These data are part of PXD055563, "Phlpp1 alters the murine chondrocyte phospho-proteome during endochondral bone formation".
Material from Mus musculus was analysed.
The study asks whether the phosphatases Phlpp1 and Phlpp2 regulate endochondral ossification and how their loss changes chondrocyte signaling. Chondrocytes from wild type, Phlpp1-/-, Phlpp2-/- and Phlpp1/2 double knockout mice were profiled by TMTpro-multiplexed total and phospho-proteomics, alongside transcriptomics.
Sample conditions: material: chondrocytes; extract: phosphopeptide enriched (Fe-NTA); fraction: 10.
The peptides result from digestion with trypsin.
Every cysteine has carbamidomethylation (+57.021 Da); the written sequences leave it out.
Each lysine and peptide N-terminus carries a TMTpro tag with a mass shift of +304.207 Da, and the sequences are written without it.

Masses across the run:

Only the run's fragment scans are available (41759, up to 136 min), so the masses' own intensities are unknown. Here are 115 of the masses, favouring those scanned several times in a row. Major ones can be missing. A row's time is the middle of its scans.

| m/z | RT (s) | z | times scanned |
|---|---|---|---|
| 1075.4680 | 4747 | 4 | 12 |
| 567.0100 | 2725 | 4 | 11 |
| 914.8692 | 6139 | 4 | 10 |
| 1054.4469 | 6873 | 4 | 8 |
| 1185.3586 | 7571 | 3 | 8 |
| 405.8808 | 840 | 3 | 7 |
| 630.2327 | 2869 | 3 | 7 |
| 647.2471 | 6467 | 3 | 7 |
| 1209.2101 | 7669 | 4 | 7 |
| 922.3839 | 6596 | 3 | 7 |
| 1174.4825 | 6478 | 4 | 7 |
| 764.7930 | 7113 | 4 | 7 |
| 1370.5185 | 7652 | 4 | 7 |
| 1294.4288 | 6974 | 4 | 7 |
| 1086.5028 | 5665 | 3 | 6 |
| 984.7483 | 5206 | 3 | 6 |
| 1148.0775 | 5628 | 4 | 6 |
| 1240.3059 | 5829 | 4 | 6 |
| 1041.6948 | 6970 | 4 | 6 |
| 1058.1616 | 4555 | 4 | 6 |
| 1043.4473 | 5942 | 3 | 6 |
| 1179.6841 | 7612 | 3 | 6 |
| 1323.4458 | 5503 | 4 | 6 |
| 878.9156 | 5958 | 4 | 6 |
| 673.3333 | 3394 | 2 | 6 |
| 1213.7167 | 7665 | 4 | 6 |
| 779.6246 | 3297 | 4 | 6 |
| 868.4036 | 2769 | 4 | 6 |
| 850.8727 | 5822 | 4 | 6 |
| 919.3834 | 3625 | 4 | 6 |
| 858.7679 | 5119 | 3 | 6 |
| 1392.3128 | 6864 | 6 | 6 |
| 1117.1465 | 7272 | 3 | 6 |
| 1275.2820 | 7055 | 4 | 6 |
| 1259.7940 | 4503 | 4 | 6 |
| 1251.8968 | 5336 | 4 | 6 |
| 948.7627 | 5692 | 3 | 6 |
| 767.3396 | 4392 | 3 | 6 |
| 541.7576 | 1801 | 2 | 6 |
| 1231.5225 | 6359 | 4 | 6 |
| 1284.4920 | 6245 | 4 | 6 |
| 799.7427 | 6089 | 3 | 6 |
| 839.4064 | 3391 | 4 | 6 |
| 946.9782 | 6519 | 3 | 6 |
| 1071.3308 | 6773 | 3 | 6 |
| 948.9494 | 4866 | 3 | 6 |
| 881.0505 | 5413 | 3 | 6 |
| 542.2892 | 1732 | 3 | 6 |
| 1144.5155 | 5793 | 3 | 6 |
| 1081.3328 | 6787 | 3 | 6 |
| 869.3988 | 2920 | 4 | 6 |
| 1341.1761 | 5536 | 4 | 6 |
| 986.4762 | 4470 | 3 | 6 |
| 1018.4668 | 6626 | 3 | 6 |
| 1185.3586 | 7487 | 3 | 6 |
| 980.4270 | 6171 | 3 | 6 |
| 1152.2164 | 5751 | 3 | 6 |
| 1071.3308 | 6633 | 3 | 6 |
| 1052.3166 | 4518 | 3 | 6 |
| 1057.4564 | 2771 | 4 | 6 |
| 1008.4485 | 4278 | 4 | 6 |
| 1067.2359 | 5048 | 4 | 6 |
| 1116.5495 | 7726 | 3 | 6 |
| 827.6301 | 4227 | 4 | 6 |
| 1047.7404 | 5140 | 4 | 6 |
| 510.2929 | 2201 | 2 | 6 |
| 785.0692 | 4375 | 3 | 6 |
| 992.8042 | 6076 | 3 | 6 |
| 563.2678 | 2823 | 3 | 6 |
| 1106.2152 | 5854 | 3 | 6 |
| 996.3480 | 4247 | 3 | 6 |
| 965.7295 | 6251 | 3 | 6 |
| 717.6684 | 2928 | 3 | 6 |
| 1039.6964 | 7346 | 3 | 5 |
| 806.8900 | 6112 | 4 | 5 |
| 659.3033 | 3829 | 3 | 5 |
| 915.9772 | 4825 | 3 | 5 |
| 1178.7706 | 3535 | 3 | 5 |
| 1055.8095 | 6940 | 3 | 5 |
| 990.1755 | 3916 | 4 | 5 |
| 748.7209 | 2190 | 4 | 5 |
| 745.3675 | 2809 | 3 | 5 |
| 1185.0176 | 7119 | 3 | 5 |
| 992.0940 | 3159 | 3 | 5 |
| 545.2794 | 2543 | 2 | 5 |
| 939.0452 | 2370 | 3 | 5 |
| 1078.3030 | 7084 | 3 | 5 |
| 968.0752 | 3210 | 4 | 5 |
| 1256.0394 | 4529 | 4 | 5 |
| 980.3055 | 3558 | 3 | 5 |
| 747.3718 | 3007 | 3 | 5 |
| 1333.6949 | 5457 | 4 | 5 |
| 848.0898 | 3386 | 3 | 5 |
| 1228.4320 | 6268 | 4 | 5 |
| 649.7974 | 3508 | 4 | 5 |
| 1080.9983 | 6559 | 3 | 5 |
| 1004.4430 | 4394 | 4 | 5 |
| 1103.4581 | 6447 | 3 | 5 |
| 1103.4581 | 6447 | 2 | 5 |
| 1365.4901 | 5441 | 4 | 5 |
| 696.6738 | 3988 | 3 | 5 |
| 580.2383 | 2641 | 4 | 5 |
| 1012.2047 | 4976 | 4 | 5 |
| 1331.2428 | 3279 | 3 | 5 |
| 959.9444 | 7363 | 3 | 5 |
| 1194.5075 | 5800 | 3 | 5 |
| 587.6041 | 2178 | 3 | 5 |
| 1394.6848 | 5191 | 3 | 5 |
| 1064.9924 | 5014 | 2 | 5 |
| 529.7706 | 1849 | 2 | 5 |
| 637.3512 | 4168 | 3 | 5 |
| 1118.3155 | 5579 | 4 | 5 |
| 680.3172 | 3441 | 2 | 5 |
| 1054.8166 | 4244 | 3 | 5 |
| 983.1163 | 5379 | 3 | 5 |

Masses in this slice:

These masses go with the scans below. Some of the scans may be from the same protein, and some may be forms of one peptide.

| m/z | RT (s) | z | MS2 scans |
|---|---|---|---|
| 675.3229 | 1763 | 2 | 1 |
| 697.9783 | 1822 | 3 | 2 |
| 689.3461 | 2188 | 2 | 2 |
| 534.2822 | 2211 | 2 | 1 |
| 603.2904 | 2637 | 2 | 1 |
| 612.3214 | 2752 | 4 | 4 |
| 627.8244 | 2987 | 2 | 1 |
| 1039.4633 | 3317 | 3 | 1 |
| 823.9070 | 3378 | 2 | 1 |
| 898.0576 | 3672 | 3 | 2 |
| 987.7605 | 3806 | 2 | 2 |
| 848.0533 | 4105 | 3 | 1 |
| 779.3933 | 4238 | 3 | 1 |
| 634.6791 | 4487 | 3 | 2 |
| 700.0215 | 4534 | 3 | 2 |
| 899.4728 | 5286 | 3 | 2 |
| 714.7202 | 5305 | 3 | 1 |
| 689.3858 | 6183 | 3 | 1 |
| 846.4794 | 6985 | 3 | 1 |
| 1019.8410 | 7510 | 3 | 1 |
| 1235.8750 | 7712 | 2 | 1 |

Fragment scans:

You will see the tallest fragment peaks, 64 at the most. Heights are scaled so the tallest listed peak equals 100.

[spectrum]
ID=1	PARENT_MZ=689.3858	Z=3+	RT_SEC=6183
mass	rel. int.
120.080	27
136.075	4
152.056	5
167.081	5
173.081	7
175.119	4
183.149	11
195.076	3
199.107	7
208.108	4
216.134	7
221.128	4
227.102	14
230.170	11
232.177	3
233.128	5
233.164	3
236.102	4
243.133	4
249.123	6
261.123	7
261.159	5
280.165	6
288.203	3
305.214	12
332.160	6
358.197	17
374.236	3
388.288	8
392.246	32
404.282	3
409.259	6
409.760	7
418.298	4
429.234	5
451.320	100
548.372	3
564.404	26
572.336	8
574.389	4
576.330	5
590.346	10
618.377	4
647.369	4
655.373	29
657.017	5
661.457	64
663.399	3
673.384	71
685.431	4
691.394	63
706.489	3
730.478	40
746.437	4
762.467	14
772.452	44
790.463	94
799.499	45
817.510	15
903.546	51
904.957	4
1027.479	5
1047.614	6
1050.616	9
First choice: SPTTVLFTSS(+79.97)PIK, probable, 95%
Protein: DNA-binding protein RFX7 (Rfx7, F8VPJ6)
Fragment assignments:
* 451.320 = y1
* 564.404 = y2
* 661.457 = y3
* 392.246 = b1
* 590.346 = b3
* 691.394 = b4
* 790.463 = b5
* 903.546 = b6
* 1050.616 = b7
* 730.478 = y4-H3PO4
* 817.510 = y5-H3PO4
* 409.259 = y5-H3PO4++
* 572.336 = b3-H2O
* 673.384 = b4-H2O
* 772.452 = b5-H2O
* 663.399 = a4
* 762.467 = a5
* 199.107 = int PT
* 221.128 = int FT-CO
* 233.164 = int LF-CO
* 249.123 = int FT
* 261.159 = int LF
* 120.080 = F immonium
* 305.214 = whole tag

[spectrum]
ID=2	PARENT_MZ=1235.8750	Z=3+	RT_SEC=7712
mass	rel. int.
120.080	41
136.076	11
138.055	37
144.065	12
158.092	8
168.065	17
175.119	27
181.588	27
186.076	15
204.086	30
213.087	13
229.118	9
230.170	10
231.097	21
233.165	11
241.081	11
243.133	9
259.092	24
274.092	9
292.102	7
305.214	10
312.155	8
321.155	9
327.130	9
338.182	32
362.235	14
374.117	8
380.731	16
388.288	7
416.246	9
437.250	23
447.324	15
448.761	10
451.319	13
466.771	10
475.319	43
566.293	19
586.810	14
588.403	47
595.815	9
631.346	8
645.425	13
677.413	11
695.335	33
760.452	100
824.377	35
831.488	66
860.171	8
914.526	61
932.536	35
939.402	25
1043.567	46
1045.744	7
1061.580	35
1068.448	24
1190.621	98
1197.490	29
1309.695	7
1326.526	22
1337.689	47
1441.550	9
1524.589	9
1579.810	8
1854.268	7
First choice: GLLGDATEEFIESLDSTT(+79.97)DEEEDEEEVYR with an M+1 precursor, uncertain, 55%; or GLLGDATEEFIESLDS(+79.97)TTDEEEDEEEVYR with an M+1 precursor, outside chance, 20%; or GLLGDATEEFIES(+79.97)LDSTTDEEEDEEEVYR with an M+1 precursor, outside chance, 15%; or GLLGDATEEFIESLDST(+79.97)TDEEEDEEEVYR with an M+1 precursor, outside chance, 10%
The fragments leave the site open.
Protein: E3 ubiquitin-protein ligase UBR4 (Ubr4, A2AN08)
Fragment assignments under the best match:
* 175.119 = y1
* 338.182 = y2
* 437.250 = y3
* 566.293 = y4
* 695.335 = y5
* 824.377 = y6
* 939.402 = y7
* 1068.448 = y8
* 1197.490 = y9
* 1326.526 = y10
* 1441.550 = y11
* 362.235 = b1
* 475.319 = b2
* 588.403 = b3
* 645.425 = b4
* 760.452 = b5
* 831.488 = b6
* 932.536 = b7
* 1061.580 = b8
* 1190.621 = b9
* 1337.689 = b10
* 1579.810 = b12
* 158.092 = y1-NH3
* 321.155 = y2-NH3
* 1524.589 = y12-H3PO4
* 914.526 = b7-H2O
* 1043.567 = b8-H2O
* 447.324 = a2
* 1309.695 = a10
* 213.087 = int TE-H2O
* 229.118 = int LD
* 231.097 = int TE
* 241.081 = int EE-H2O
* 243.133 = int IE
* 259.092 = int EE
* 374.117 = int DEE
* 120.080 = F immonium
* 136.076 = Y immonium
* 305.214 = whole tag

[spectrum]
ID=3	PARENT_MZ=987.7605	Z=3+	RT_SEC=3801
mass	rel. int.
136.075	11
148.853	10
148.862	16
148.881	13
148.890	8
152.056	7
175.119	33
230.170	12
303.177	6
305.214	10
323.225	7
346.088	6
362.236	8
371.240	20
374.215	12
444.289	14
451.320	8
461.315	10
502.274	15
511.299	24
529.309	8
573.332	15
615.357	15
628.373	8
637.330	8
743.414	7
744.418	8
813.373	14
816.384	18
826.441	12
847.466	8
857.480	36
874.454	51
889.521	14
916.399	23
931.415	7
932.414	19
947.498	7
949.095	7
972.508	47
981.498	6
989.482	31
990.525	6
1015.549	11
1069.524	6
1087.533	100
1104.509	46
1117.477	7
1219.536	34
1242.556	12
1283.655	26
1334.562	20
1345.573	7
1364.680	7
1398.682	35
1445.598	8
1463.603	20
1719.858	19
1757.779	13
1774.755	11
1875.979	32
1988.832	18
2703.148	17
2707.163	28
First choice: GPNYTSGYGTNSELSNPSET(+79.97)ESER with an M+1 precursor, outside chance, 15%; or GPNYTSGYGTNSELSNPSETES(+79.97)ER with an M+1 precursor, outside chance, 15%; or GPNYTSGYGTNSELSNPS(+79.97)ETESER with an M+1 precursor, outside chance, 15%
The fragments leave the site open.
Protein: RNA-binding protein FXR1 (Fxr1, Q61584), if the peptide is right
Fragment assignments under the best match:
* 175.119 = y1
* 362.236 = b1
* 573.332 = b3
* 981.498 = b7
* 916.399 = y8-H3PO4
* 1117.477 = y10-H3PO4
* 1398.682 = b11-H2O
* 136.075 = Y immonium
* 305.214 = whole tag

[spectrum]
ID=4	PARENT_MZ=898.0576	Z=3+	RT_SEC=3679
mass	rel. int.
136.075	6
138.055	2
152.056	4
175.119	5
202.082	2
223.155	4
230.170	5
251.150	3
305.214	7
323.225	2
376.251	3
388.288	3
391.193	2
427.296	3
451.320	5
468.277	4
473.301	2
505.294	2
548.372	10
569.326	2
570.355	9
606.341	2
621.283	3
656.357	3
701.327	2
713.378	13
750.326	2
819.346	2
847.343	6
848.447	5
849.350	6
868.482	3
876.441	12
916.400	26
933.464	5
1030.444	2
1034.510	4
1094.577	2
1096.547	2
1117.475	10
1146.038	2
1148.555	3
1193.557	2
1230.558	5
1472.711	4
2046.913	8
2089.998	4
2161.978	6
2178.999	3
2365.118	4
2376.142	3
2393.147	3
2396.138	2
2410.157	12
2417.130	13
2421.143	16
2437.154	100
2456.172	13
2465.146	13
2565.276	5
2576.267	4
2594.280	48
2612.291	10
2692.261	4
First choice: YTSGYGTNSELSNPS(+79.97)ETESER, secure, 98%
Protein: RNA-binding protein FXR1 (Fxr1, Q61584)
Fragment assignments:
* 175.119 = y1
* 391.193 = y3
* 621.283 = y5
* 750.326 = y6
* 468.277 = b1
* 569.326 = b2
* 656.357 = b3
* 713.378 = b4
* 876.441 = b5
* 933.464 = b6
* 1034.510 = b7
* 1148.555 = b8
* 819.346 = y7-H3PO4
* 916.400 = y8-H3PO4
* 1030.444 = y9-H3PO4
* 1117.475 = y10-H3PO4
* 1230.558 = y11-H3PO4
* 848.447 = a5
* 136.075 = Y immonium
* 305.214 = whole tag

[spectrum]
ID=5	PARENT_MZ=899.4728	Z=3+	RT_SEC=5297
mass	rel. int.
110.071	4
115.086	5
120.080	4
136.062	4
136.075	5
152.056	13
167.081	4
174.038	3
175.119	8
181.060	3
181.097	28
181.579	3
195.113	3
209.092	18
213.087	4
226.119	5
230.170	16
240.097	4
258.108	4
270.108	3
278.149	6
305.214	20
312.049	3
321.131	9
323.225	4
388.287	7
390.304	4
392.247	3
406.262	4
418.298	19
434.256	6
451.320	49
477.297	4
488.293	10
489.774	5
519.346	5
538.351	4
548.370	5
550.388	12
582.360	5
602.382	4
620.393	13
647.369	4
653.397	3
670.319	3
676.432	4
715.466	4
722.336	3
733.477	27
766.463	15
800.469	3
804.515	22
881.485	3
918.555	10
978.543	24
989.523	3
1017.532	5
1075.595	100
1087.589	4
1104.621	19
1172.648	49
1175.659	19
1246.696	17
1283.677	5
First choice: LTTLANGEAAPT(+79.97)PPPDSEVK, secure, 99%
Protein: ATP-dependent RNA helicase DDX18 (Ddx18, Q8K363)
Fragment assignments:
* 451.320 = y1
* 550.388 = y2
* 766.463 = y4
* 881.485 = y5
* 978.543 = y6
* 489.774 = y6++
* 1075.595 = y7
* 1172.648 = y8
* 418.298 = b1
* 519.346 = b2
* 620.393 = b3
* 733.477 = b4
* 804.515 = b5
* 918.555 = b6
* 1104.621 = b8
* 1175.659 = b9
* 1246.696 = b10
* 602.382 = b3-H2O
* 715.466 = b4-H2O
* 1087.589 = b8-NH3
* 390.304 = a1
* 195.113 = int PP
* 213.087 = int PD
* 240.097 = int GEA-H2O
* 258.108 = int GEA
* 305.214 = whole tag

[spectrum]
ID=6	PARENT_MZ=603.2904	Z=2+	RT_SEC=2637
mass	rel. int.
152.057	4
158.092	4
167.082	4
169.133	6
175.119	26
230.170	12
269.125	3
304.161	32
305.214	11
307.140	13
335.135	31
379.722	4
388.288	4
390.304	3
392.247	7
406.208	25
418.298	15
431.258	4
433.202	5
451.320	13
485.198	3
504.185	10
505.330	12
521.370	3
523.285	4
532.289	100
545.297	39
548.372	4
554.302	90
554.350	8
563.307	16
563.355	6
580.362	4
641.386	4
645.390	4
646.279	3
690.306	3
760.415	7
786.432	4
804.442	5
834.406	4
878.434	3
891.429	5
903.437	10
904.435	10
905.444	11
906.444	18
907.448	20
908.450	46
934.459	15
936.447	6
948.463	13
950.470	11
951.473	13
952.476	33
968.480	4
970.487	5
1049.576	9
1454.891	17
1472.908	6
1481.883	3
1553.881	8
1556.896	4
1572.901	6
First choice: LSTS(+79.97)EER, favoured, 70%; or LST(+79.97)SEER, outside chance, 25%
The fragments leave the site open.
Protein: E3 ubiquitin-protein ligase HUWE1 (Huwe1, Q7TMY8)
Fragment assignments under the best match:
* 175.119 = y1
* 304.161 = y2
* 433.202 = y3
* 418.298 = b1
* 505.330 = b2
* 158.092 = y1-NH3
* 690.306 = y6-H3PO4
* 804.442 = b5-H3PO4
* 390.304 = a1
* 554.302 = p-H3PO4++
* 305.214 = whole tag

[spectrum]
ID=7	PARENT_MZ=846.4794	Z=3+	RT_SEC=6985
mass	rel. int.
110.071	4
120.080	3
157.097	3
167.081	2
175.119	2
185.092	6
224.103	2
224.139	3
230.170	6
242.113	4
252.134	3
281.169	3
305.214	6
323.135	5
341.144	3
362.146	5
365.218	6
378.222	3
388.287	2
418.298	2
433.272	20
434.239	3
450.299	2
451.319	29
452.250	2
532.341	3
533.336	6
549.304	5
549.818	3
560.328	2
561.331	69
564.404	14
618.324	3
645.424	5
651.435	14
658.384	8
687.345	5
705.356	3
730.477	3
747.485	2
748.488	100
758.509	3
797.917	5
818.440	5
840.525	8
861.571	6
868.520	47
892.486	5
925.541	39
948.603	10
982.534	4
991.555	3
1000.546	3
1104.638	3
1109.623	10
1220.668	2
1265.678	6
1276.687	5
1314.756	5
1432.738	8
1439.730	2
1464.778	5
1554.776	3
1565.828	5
First choice: QQPPLGPSSS(+79.97)LLSLPSLK, uncertain, 55%; or QQPPLGPSS(+79.97)SLLSLPSLK, uncertain, 40%
The fragments leave the site open.
Protein: TBC1 domain family member 10B (Tbc1d10b, Q8BHL3)
Fragment assignments under the best match:
* 451.319 = y1
* 564.404 = y2
* 651.435 = y3
* 748.488 = y4
* 861.571 = y5
* 948.603 = y6
* 433.272 = b1
* 561.331 = b2
* 658.384 = b3
* 868.520 = b5
* 925.541 = b6
* 1109.623 = b8
* 730.477 = y4-H2O
* 1265.678 = b10-H3PO4
* 533.336 = a2
* 840.525 = a5
* 157.097 = int PS-CO
* 167.081 = int PS-H2O
* 185.092 = int PS
* 224.103 = int GPS-H2O
* 242.113 = int GPS
* 365.218 = int PPLG
* 452.250 = int PLGPS
* 549.304 = int PPLGPS
* 305.214 = whole tag

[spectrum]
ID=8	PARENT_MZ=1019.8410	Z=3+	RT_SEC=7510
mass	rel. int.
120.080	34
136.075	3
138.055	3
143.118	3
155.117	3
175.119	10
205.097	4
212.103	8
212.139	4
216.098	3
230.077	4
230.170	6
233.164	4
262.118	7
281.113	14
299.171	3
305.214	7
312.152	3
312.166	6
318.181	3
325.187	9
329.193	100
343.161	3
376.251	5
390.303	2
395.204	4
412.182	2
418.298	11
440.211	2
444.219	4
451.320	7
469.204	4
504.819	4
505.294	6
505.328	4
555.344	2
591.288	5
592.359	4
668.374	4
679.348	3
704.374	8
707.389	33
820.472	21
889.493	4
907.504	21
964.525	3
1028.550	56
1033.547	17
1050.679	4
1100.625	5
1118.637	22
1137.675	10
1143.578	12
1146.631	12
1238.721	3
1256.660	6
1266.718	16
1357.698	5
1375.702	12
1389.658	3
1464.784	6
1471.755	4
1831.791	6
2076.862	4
First choice: LSSDLSGS(+79.97)INDLNTLDPNLLFDPGR, secure, 99%
Protein: DNA-binding protein RFX7 (Rfx7, F8VPJ6)
Fragment assignments:
* 175.119 = y1
* 329.193 = y3
* 444.219 = y4
* 591.288 = y5
* 704.374 = y6
* 1028.550 = y9
* 1143.578 = y10
* 1256.660 = y11
* 1357.698 = y12
* 1471.755 = y13
* 418.298 = b1
* 505.328 = b2
* 592.359 = b3
* 707.389 = b4
* 820.472 = b5
* 907.504 = b6
* 964.525 = b7
* 312.166 = y3-NH3
* 889.493 = b6-H2O
* 1033.547 = b8-H3PO4
* 1146.631 = b9-H3PO4
* 1375.702 = b11-H3PO4
* 390.303 = a1
* 212.103 = int PN
* 216.098 = int NT
* 230.077 = int ND
* 325.187 = int PNL
* 343.161 = int IND
* 440.211 = int LDPN
* 120.080 = F immonium
* 305.214 = whole tag

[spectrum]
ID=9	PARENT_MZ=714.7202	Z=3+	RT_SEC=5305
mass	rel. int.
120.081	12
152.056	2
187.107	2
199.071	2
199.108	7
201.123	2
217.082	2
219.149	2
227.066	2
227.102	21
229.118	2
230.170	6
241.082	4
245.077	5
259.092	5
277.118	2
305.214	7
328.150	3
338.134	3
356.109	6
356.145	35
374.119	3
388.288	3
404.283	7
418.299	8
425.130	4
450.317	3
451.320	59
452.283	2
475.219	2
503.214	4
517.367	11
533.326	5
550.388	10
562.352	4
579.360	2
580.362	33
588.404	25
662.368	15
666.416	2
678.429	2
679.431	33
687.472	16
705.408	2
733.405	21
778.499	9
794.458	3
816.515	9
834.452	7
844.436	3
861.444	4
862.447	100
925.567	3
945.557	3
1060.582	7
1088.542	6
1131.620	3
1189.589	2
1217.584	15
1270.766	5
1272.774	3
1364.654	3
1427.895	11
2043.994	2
First choice: VEEAEPEEFVVEK, secure, 99%
Protein: Chromobox protein homolog 3 (Cbx3, P23198)
Fragment assignments:
* 451.320 = y1
* 580.362 = y2
* 679.431 = y3
* 778.499 = y4
* 925.567 = y5
* 404.283 = b1
* 533.326 = b2
* 662.368 = b3
* 733.405 = b4
* 862.447 = b5
* 1088.542 = b7
* 1217.584 = b8
* 1364.654 = b9
* 562.352 = y2-H2O
* 844.436 = b5-H2O
* 705.408 = a4
* 834.452 = a5
* 1189.589 = a8
* 199.108 = int EP-CO
* 201.123 = int VE-CO
* 227.102 = int EP
* 229.118 = int VE
* 241.082 = int EE-H2O
* 259.092 = int EE
* 277.118 = int EF
* 338.134 = int EPE-H2O
* 356.145 = int EPE
* 503.214 = int PEEF
* 120.081 = F immonium
* 305.214 = whole tag

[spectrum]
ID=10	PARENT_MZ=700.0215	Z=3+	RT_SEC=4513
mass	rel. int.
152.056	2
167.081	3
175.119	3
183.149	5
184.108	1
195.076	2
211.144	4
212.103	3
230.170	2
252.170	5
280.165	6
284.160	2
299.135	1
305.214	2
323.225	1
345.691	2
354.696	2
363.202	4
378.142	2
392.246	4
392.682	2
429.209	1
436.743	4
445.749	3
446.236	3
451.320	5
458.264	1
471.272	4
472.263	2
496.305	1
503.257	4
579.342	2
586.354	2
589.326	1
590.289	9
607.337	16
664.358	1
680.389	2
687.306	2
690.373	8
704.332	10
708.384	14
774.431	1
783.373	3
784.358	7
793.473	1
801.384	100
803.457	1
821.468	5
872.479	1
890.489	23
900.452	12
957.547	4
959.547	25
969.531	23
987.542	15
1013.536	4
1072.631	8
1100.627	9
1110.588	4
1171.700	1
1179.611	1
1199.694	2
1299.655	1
First choice: SSQTLS(+79.97)PLVPNSGPSSR, secure, 99%
Protein: Little elongation complex subunit 1 (Ice1, E9Q286)
Fragment assignments:
* 175.119 = y1
* 446.236 = y4
* 503.257 = y5
* 590.289 = y6
* 704.332 = y7
* 801.384 = y8
* 900.452 = y9
* 1013.536 = y10
* 1110.588 = y11
* 392.246 = b1
* 607.337 = b3
* 708.384 = b4
* 821.468 = b5
* 429.209 = y4-NH3
* 687.306 = y7-NH3
* 783.373 = y8-H2O
* 784.358 = y8-NH3
* 392.682 = y8-NH3++
* 1179.611 = y12-H3PO4
* 589.326 = b3-H2O
* 690.373 = b4-H2O
* 803.457 = b5-H2O
* 890.489 = b6-H3PO4
* 987.542 = b7-H3PO4
* 1100.627 = b8-H3PO4
* 1199.694 = b9-H3PO4
* 579.342 = a3
* 680.389 = a4
* 793.473 = a5
* 183.149 = int PL-CO
* 184.108 = int PN-CO
* 211.144 = int PL
* 212.103 = int PN
* 299.135 = int PNS
* 378.142 = int LS(+79.97)P
* 305.214 = whole tag

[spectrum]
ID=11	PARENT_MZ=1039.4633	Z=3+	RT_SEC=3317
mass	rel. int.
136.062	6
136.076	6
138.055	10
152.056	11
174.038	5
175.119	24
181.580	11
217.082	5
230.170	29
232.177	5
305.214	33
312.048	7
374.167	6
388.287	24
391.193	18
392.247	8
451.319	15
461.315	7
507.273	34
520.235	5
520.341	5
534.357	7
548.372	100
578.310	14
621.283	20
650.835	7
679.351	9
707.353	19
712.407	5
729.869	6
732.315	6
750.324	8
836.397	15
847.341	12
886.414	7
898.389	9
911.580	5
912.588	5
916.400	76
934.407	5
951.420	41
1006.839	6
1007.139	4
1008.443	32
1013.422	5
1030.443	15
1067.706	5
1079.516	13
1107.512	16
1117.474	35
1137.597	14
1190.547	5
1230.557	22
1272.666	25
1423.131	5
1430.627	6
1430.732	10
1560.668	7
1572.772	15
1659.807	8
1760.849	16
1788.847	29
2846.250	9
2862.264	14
Against scan 4, the neutral mass is about 424.22 Da heavier. Shared peaks include that scan's y1, y3, y5 and y6. Shifted by that mass: that scan's b4 to 1137.597 (b8 here), b8 to 1572.772 (b12 here).
First choice: RGPNYTSGYGTNSELSNPS(+79.97)ETESER, probable, 95%
Protein: RNA-binding protein FXR1 (Fxr1, Q61584)
Fragment assignments:
* 175.119 = y1
* 391.193 = y3
* 520.235 = y4
* 621.283 = y5
* 750.324 = y6
* 461.315 = b1
* 1137.597 = b8
* 650.835 = b9++
* 679.351 = b10++
* 729.869 = b11++
* 1572.772 = b12
* 1659.807 = b13
* 1788.847 = b14
* 374.167 = y3-NH3
* 732.315 = y6-H2O
* 916.400 = y8-H3PO4
* 1030.443 = y9-H3PO4
* 1117.474 = y10-H3PO4
* 1230.557 = y11-H3PO4
* 1560.668 = y14-H3PO4
* 712.407 = b4-NH3
* 886.414 = b14-NH3++
* 1760.849 = a14
* 136.076 = Y immonium
* 305.214 = whole tag

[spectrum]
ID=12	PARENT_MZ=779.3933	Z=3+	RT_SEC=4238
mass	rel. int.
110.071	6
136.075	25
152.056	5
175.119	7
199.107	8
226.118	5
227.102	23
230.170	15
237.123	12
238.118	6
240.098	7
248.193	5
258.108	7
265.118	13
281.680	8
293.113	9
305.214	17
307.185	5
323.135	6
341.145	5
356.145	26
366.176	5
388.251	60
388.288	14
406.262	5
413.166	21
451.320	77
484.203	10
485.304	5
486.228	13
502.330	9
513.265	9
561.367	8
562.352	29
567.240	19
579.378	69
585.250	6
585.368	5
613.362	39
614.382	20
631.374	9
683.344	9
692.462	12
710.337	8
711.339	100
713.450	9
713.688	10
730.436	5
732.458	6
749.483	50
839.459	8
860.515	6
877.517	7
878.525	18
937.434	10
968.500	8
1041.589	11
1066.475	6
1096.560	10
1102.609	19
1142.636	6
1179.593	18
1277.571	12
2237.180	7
First choice: T(+79.97)PQPEEGATYEGIQK, secure, 99%
Protein: Mitochondrial 10-formyltetrahydrofolate dehydrogenase (Aldh1l2, Q8K009)
Fragment assignments:
* 451.320 = y1
* 579.378 = y2
* 692.462 = y3
* 749.483 = y4
* 878.525 = y5
* 1041.589 = y6
* 1142.636 = y7
* 486.228 = b1
* 711.339 = b3
* 937.434 = b5
* 1066.475 = b6
* 561.367 = y2-H2O
* 562.352 = y2-NH3
* 281.680 = y2-NH3++
* 732.458 = y4-NH3
* 860.515 = y5-H2O
* 485.304 = b2-H3PO4
* 613.362 = b3-H3PO4
* 839.459 = b5-H3PO4
* 968.500 = b6-H3PO4
* 1096.560 = b8-H3PO4
* 1277.571 = b9-H2O
* 683.344 = a3
* 199.107 = int PE-CO
* 226.118 = int PQ
* 227.102 = int PE
* 237.123 = int TY-CO
* 240.098 = int EGA-H2O
* 258.108 = int EGA
* 265.118 = int TY
* 293.113 = int YE
* 356.145 = int PEE
* 413.166 = int PEEG
* 484.203 = int QPEE
* 585.250 = int PEEGAT
* 136.075 = Y immonium
* 305.214 = whole tag

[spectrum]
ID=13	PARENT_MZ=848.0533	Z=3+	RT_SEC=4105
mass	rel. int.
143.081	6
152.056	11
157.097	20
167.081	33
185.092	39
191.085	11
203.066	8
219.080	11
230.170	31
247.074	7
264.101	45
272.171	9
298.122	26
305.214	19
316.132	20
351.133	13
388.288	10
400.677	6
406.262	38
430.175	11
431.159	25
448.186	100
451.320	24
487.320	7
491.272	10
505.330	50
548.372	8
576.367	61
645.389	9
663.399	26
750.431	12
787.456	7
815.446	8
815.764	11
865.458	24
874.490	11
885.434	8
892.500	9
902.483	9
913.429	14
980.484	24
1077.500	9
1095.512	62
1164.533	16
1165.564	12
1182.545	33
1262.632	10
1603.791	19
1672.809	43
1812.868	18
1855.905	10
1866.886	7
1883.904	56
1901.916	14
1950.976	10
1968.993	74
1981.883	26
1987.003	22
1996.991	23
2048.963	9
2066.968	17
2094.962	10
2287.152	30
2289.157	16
First choice: TVASSDDDSPPARS(+79.97)PNLPSMN, secure, 99%
Protein: B-cell CLL/lymphoma 9 protein (Bcl9, Q9D219)
Fragment assignments:
* 264.101 = y2
* 351.133 = y3
* 448.186 = y4
* 406.262 = b1
* 505.330 = b2
* 576.367 = b3
* 663.399 = b4
* 750.431 = b5
* 865.458 = b6
* 980.484 = b7
* 1095.512 = b8
* 1182.545 = b9
* 1603.791 = b13
* 1981.883 = b16
* 2094.962 = b17
* 247.074 = y2-NH3
* 430.175 = y4-H2O
* 431.159 = y4-NH3
* 1262.632 = y12-H3PO4
* 487.320 = b2-H2O
* 645.389 = b4-H2O
* 1077.500 = b8-H2O
* 1164.533 = b9-H2O
* 1672.809 = b14-H3PO4
* 885.434 = b15-H3PO4++
* 1883.904 = b16-H3PO4
* 1996.991 = b17-H3PO4
* 548.372 = a3
* 2066.968 = a17
* 157.097 = int SP-CO
* 167.081 = int SP-H2O
* 185.092 = int SP
* 191.085 = int SM-CO
* 203.066 = int SD
* 219.080 = int SM
* 298.122 = int PSM-H2O
* 316.132 = int PSM
* 305.214 = whole tag

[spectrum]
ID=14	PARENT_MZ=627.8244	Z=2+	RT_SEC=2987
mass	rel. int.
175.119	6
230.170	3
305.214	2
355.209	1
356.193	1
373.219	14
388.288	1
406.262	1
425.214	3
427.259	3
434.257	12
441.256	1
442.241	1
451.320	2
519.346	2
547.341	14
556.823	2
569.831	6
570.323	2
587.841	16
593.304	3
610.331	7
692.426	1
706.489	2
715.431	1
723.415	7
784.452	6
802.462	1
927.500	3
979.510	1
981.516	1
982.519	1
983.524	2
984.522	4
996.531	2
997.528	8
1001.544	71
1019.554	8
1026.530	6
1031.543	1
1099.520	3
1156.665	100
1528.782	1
First choice: EIPAS(+79.97)PTR, secure, 99%
Protein: Maternal embryonic leucine zipper kinase (Melk, Q61846)
Fragment assignments:
* 175.119 = y1
* 373.219 = y3
* 434.257 = b1
* 547.341 = b2
* 715.431 = b4
* 355.209 = y3-H2O
* 356.193 = y3-NH3
* 442.241 = y4-H3PO4
* 610.331 = y6-H3PO4
* 723.415 = y7-H3PO4
* 784.452 = b5-H3PO4
* 406.262 = a1
* 519.346 = a2
* 305.214 = whole tag

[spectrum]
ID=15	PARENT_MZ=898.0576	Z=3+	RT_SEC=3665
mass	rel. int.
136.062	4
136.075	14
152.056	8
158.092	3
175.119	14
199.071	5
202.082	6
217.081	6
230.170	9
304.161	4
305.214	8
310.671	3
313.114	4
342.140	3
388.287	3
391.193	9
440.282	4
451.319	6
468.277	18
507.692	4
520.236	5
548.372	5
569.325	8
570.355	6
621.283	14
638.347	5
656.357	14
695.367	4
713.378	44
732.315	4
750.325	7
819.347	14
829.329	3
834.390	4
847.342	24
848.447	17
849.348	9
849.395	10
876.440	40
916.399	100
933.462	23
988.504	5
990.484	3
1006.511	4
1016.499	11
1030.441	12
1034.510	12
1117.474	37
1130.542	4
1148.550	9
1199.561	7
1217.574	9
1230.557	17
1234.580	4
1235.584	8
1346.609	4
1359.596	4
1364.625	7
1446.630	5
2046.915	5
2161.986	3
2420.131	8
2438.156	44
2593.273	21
Same precursor as scan 4 and at about the same time. Recurring here: scan 4's b5, b6, b7, b8, y1, y3, y5 and y6.
First choice: YTSGYGTNSELSNPS(+79.97)ETESER, secure, 99%
Protein: RNA-binding protein FXR1 (Fxr1, Q61584)
Fragment assignments:
* 175.119 = y1
* 304.161 = y2
* 391.193 = y3
* 520.236 = y4
* 621.283 = y5
* 750.325 = y6
* 507.692 = y8++
* 468.277 = b1
* 569.325 = b2
* 656.357 = b3
* 713.378 = b4
* 876.440 = b5
* 933.462 = b6
* 1034.510 = b7
* 1148.550 = b8
* 1235.584 = b9
* 1364.625 = b10
* 158.092 = y1-NH3
* 732.315 = y6-H2O
* 819.347 = y7-H3PO4
* 916.399 = y8-H3PO4
* 1030.441 = y9-H3PO4
* 1117.474 = y10-H3PO4
* 1230.557 = y11-H3PO4
* 1359.596 = y12-H3PO4
* 1446.630 = y13-H3PO4
* 638.347 = b3-H2O
* 695.367 = b4-H2O
* 1016.499 = b7-H2O
* 1130.542 = b8-H2O
* 1217.574 = b9-H2O
* 1346.609 = b10-H2O
* 440.282 = a1
* 848.447 = a5
* 1006.511 = a7
* 199.071 = int SE-H2O
* 202.082 = int NS
* 217.081 = int SE
* 136.075 = Y immonium
* 305.214 = whole tag

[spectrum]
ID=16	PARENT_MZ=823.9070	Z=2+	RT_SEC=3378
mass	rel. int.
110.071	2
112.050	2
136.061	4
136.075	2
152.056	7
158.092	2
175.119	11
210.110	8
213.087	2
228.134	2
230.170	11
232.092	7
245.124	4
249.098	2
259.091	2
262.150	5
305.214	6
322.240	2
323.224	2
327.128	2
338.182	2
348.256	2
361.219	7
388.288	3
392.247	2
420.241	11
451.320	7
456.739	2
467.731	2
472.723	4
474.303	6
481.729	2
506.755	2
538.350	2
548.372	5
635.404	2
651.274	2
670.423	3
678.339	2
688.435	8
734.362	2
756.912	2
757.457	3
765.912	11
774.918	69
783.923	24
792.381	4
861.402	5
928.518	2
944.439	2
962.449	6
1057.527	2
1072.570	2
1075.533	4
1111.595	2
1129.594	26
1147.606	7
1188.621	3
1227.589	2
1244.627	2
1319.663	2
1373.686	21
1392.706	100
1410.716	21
First choice: DGGSGNS(+79.97)TIIVSR, probable, 95%
Protein: E3 ubiquitin-protein ligase HUWE1 (Huwe1, Q7TMY8)
Fragment assignments:
* 175.119 = y1
* 262.150 = y2
* 361.219 = y3
* 474.303 = y4
* 688.435 = y6
* 420.241 = b1
* 678.339 = b5
* 792.381 = b6
* 158.092 = y1-NH3
* 245.124 = y2-NH3
* 670.423 = y6-H2O
* 757.457 = y7-H3PO4
* 928.518 = y9-H3PO4
* 1072.570 = y11-H3PO4
* 1129.594 = y12-H3PO4
* 861.402 = b7-H3PO4
* 962.449 = b8-H3PO4
* 1075.533 = b9-H3PO4
* 1188.621 = b10-H3PO4
* 392.247 = a1
* 774.918 = p-H3PO4++
* 305.214 = whole tag

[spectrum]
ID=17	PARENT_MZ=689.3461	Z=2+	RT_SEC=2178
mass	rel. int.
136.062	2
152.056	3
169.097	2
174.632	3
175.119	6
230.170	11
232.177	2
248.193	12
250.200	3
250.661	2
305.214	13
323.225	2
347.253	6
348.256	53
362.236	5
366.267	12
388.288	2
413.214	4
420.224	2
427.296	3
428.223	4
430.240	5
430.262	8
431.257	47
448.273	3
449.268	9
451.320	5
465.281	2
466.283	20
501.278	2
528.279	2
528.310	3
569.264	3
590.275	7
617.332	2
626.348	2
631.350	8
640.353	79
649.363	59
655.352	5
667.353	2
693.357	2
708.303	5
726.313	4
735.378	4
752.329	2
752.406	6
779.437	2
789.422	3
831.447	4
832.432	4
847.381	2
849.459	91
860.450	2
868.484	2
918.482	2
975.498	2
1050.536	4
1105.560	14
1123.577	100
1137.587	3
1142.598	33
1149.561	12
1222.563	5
First choice: unidentified

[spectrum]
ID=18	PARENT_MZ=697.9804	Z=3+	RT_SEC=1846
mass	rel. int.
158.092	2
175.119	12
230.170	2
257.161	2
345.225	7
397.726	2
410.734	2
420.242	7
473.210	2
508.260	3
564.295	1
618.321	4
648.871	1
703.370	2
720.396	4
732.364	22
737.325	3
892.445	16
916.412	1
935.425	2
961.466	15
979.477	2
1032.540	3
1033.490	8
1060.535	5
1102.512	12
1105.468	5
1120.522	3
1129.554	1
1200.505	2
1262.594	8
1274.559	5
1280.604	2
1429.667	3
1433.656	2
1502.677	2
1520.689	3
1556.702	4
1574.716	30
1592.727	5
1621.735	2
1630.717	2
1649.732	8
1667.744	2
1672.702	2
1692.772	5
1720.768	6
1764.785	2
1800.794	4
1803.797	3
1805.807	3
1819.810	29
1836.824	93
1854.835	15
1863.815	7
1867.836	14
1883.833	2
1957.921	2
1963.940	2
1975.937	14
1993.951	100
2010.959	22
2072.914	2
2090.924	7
First choice: DSGRGDS(+79.97)VSDNGSEAVR, uncertain, 55%; or DSGRGDSVS(+79.97)DNGSEAVR, uncertain, 40%
The fragments leave the site open.
Protein: Programmed cell death protein 4 (Pdcd4, Q61823)
Fragment assignments under the best match:
* 175.119 = y1
* 345.225 = y3
* 618.321 = y6
* 732.364 = y7
* 1033.490 = y10
* 1672.702 = y16
* 420.242 = b1
* 564.295 = b3
* 720.396 = b4
* 892.445 = b6
* 158.092 = y1-NH3
* 257.161 = y2-NH3
* 916.412 = y9-H2O
* 1102.512 = y11-H3PO4
* 1274.559 = y13-H3PO4
* 1574.716 = y16-H3PO4
* 703.370 = b4-NH3
* 961.466 = b7-H3PO4
* 1060.535 = b8-H3PO4
* 1262.594 = b10-H3PO4
* 1433.656 = b12-H3PO4
* 1520.689 = b13-H3PO4
* 1649.732 = b14-H3PO4
* 1720.768 = b15-H3PO4

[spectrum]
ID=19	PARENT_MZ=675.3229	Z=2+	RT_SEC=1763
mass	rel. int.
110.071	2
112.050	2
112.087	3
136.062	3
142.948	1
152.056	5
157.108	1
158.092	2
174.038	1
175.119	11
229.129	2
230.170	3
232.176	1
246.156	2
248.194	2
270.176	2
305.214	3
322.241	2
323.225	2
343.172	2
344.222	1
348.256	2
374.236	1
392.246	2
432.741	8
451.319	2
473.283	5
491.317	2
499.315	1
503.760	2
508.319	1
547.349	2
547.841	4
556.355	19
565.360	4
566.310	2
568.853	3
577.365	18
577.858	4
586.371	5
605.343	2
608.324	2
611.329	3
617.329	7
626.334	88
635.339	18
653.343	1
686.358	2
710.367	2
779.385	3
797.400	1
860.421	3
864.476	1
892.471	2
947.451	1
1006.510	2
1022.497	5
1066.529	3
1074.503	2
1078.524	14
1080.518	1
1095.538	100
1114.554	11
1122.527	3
First choice: SSSSGS(+79.97)LNAR, probable, 85%; or SSSS(+79.97)GSLNAR, outside chance, 10%
The fragments leave the site open.
Protein: Coiled-coil domain-containing protein 186 (Ccdc186, Q8C9S4)
Fragment assignments under the best match:
* 175.119 = y1
* 246.156 = y2
* 473.283 = y4
* 392.246 = b1
* 566.310 = b3
* 653.343 = b4
* 710.367 = b5
* 157.108 = y1-H2O
* 158.092 = y1-NH3
* 229.129 = y2-NH3
* 343.172 = y3-NH3
* 686.358 = y7-H3PO4
* 860.421 = y9-H3PO4
* 779.385 = b6-H3PO4
* 892.471 = b7-H3PO4
* 1006.510 = b8-H3PO4
* 626.334 = p-H3PO4++
* 112.087 = R-NH3 immonium
* 305.214 = whole tag

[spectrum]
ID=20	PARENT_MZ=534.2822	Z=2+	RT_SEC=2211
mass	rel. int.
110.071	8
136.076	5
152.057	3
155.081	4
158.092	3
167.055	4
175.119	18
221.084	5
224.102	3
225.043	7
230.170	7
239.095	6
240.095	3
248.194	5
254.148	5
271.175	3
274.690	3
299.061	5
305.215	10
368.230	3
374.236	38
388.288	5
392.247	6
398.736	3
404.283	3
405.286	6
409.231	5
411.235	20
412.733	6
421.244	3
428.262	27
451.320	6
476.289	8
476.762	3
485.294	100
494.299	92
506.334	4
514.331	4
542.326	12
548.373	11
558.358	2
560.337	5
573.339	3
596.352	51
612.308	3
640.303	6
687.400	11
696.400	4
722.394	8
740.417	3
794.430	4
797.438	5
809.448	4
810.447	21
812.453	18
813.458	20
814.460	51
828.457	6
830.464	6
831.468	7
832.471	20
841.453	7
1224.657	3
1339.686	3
First choice: S(+79.97)PAPGVR, secure, 98%
Protein: Maternal embryonic leucine zipper kinase (Melk, Q61846)
Fragment assignments:
* 175.119 = y1
* 428.262 = y4
* 596.352 = y6
* 640.303 = b3
* 158.092 = y1-NH3
* 411.235 = y4-NH3
* 542.326 = b3-H3PO4
* 696.400 = b5-H3PO4
* 612.308 = a3
* 485.294 = p-H3PO4++
* 254.148 = int PGV
* 305.215 = whole tag

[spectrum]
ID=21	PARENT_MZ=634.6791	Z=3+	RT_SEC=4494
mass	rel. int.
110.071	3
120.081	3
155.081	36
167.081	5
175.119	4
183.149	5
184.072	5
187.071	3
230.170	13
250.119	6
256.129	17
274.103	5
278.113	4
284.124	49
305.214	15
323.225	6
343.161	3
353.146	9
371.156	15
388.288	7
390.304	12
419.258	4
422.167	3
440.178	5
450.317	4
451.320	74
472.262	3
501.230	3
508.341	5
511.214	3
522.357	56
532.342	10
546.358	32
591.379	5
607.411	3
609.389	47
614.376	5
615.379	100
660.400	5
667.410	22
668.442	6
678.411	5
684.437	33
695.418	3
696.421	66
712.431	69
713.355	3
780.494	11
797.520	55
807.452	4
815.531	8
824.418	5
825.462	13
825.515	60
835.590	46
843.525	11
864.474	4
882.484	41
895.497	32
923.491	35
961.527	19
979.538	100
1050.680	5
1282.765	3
First choice: LQS(+79.97)PLPGESSAK, secure, 99%
Protein: DNA-binding protein RFX7 (Rfx7, F8VPJ6)
Fragment assignments:
* 451.320 = y1
* 522.357 = y2
* 609.389 = y3
* 696.421 = y4
* 825.462 = y5
* 882.484 = y6
* 979.538 = y7
* 546.358 = b2
* 713.355 = b3
* 923.491 = b5
* 591.379 = y3-H2O
* 678.411 = y4-H2O
* 807.452 = y5-H2O
* 864.474 = y6-H2O
* 961.527 = y7-H2O
* 615.379 = b3-H3PO4
* 712.431 = b4-H3PO4
* 825.515 = b5-H3PO4
* 390.304 = a1
* 895.497 = a5
* 155.081 = int PG
* 187.071 = int GE
* 274.103 = int GES
* 284.124 = int PGE
* 371.156 = int PGES
* 305.214 = whole tag

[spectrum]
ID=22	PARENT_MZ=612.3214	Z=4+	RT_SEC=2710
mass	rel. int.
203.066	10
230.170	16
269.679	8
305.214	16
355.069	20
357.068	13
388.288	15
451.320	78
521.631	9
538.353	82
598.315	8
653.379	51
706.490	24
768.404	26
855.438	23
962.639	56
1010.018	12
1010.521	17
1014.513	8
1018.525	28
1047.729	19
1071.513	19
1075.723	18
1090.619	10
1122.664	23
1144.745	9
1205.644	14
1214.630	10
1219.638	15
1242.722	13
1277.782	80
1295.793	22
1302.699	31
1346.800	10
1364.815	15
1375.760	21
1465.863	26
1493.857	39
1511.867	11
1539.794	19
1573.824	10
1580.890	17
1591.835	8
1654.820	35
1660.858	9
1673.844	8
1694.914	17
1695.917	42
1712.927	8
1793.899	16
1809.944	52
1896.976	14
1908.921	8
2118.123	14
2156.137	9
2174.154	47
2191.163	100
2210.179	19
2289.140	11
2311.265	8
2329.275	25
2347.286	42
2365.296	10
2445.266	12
First choice: RKS(+79.97)LSDSESDDSK, favoured, 80%; or RKSLS(+79.97)DSESDDSK, outside chance, 20%
The fragments leave the site open.
Protein: Chromobox protein homolog 3 (Cbx3, P23198)
Fragment assignments under the best match:
* 451.320 = y1
* 538.353 = y2
* 269.679 = y2++
* 653.379 = y3
* 768.404 = y4
* 855.438 = y5
* 1071.513 = y7
* 1375.760 = b6
* 1591.835 = b8
* 1793.899 = b10
* 1908.921 = b11
* 962.639 = b3-H3PO4
* 1075.723 = b4-H3PO4
* 1242.722 = b5-H2O
* 1277.782 = b6-H3PO4
* 1364.815 = b7-H3PO4
* 1493.857 = b8-H3PO4
* 1573.824 = b8-H2O
* 1580.890 = b9-H3PO4
* 1660.858 = b9-H2O
* 1695.917 = b10-H3PO4
* 203.066 = int SD
* 305.214 = whole tag

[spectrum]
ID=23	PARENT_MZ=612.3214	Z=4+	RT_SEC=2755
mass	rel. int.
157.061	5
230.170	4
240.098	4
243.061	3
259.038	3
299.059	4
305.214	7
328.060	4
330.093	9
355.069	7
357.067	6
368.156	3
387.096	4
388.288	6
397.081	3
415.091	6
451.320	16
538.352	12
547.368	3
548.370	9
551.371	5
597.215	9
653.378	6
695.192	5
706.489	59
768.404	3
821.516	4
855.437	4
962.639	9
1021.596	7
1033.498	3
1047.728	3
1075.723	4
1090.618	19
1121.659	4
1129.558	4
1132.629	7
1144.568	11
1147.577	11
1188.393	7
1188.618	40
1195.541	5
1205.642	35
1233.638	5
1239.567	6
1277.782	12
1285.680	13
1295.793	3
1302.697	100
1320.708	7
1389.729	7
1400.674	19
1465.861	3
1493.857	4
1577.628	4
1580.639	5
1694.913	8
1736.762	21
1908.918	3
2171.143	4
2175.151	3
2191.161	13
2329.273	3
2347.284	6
First choice: RKSLSDS(+79.97)ESDDSK, favoured, 65%; or RKSLS(+79.97)DSESDDSK, outside chance, 15%; or RKS(+79.97)LSDSESDDSK, outside chance, 5%
The fragments leave the site open.
Protein: Chromobox protein homolog 3 (Cbx3, P23198)
Fragment assignments under the best match:
* 451.320 = y1
* 538.352 = y2
* 653.378 = y3
* 768.404 = y4
* 855.437 = y5
* 547.368 = b4++
* 1295.793 = b6
* 1908.918 = b11
* 962.639 = b3-H2O
* 1075.723 = b4-H2O
* 1277.782 = b6-H2O
* 1493.857 = b8-H3PO4
* 305.214 = whole tag

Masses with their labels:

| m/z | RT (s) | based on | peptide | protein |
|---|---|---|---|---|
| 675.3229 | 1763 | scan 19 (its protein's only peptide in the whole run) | SSSSGS(+79.97)LNAR (site uncertain) | Ccdc186 (rests on one peptide) |
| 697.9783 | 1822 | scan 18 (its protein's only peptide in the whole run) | DSGRGDS(+79.97)VSDNGSEAVR (site uncertain) | Pdcd4 (rests on one peptide) |
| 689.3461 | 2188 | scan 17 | unlabelled | - |
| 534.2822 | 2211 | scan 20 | S(+79.97)PAPGVR | Melk |
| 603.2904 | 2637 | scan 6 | LSTS(+79.97)EER (site uncertain) | Huwe1 |
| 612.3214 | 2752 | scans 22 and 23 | RKS(+79.97)LSDSESDDSK (site uncertain) | Cbx3 |
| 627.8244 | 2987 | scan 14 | EIPAS(+79.97)PTR | Melk |
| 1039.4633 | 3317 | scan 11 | RGPNYTSGYGTNSELSNPS(+79.97)ETESER | Fxr1 |
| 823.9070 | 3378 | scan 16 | DGGSGNS(+79.97)TIIVSR | Huwe1 |
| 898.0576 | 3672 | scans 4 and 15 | YTSGYGTNSELSNPS(+79.97)ETESER | Fxr1 |
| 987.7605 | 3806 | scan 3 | GPNYTSGYGTNSELSNPSET(+79.97)ESER with an M+1 precursor (only a guess) | Fxr1, if the peptide is right |
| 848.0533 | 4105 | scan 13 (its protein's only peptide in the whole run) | TVASSDDDSPPARS(+79.97)PNLPSMN | Bcl9 (rests on one peptide) |
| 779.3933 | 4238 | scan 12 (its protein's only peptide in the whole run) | T(+79.97)PQPEEGATYEGIQK | Aldh1l2 (rests on one peptide) |
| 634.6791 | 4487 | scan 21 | LQS(+79.97)PLPGESSAK | Rfx7 |
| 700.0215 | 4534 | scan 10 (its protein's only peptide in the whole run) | SSQTLS(+79.97)PLVPNSGPSSR | Ice1 (rests on one peptide) |
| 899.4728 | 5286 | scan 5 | LTTLANGEAAPT(+79.97)PPPDSEVK | Ddx18 |
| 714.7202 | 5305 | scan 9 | VEEAEPEEFVVEK | Cbx3 |
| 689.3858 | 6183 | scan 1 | SPTTVLFTSS(+79.97)PIK | Rfx7 |
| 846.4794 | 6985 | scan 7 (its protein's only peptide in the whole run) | QQPPLGPSSS(+79.97)LLSLPSLK (site uncertain) | Tbc1d10b (rests on one peptide) |
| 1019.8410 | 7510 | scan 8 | LSSDLSGS(+79.97)INDLNTLDPNLLFDPGR | Rfx7 |
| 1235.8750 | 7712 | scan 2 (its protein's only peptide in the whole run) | GLLGDATEEFIESLDSTT(+79.97)DEEEDEEEVYR with an M+1 precursor (site uncertain) | Ubr4 (rests on one peptide) |

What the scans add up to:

- Scans 1, 8 and 21: 3 peptides of DNA-binding protein RFX7 (Rfx7, F8VPJ6). These scans cover residues 320-331, 446-458 and 1385-1409 of its 1459 residues.
- Scans 4, 11 and 15: 2 peptides of RNA-binding protein FXR1 (Fxr1, Q61584). These scans cover residues 420-444 of its 677 residues. Scan 3 may belong here too.
- Scans 6 and 16: 2 peptides of E3 ubiquitin-protein ligase HUWE1 (Huwe1, Q7TMY8). These scans cover residues 2359-2371 and 3245-3251 of its 4377 residues.
- Scans 9, 22 and 23: 2 peptides of Chromobox protein homolog 3 (Cbx3, P23198). These scans cover residues 22-34 and 91-103 of its 183 residues.
- Scans 14 and 20: 2 peptides of Maternal embryonic leucine zipper kinase (Melk, Q61846). These scans cover residues 399-405 and 448-455 of its 643 residues.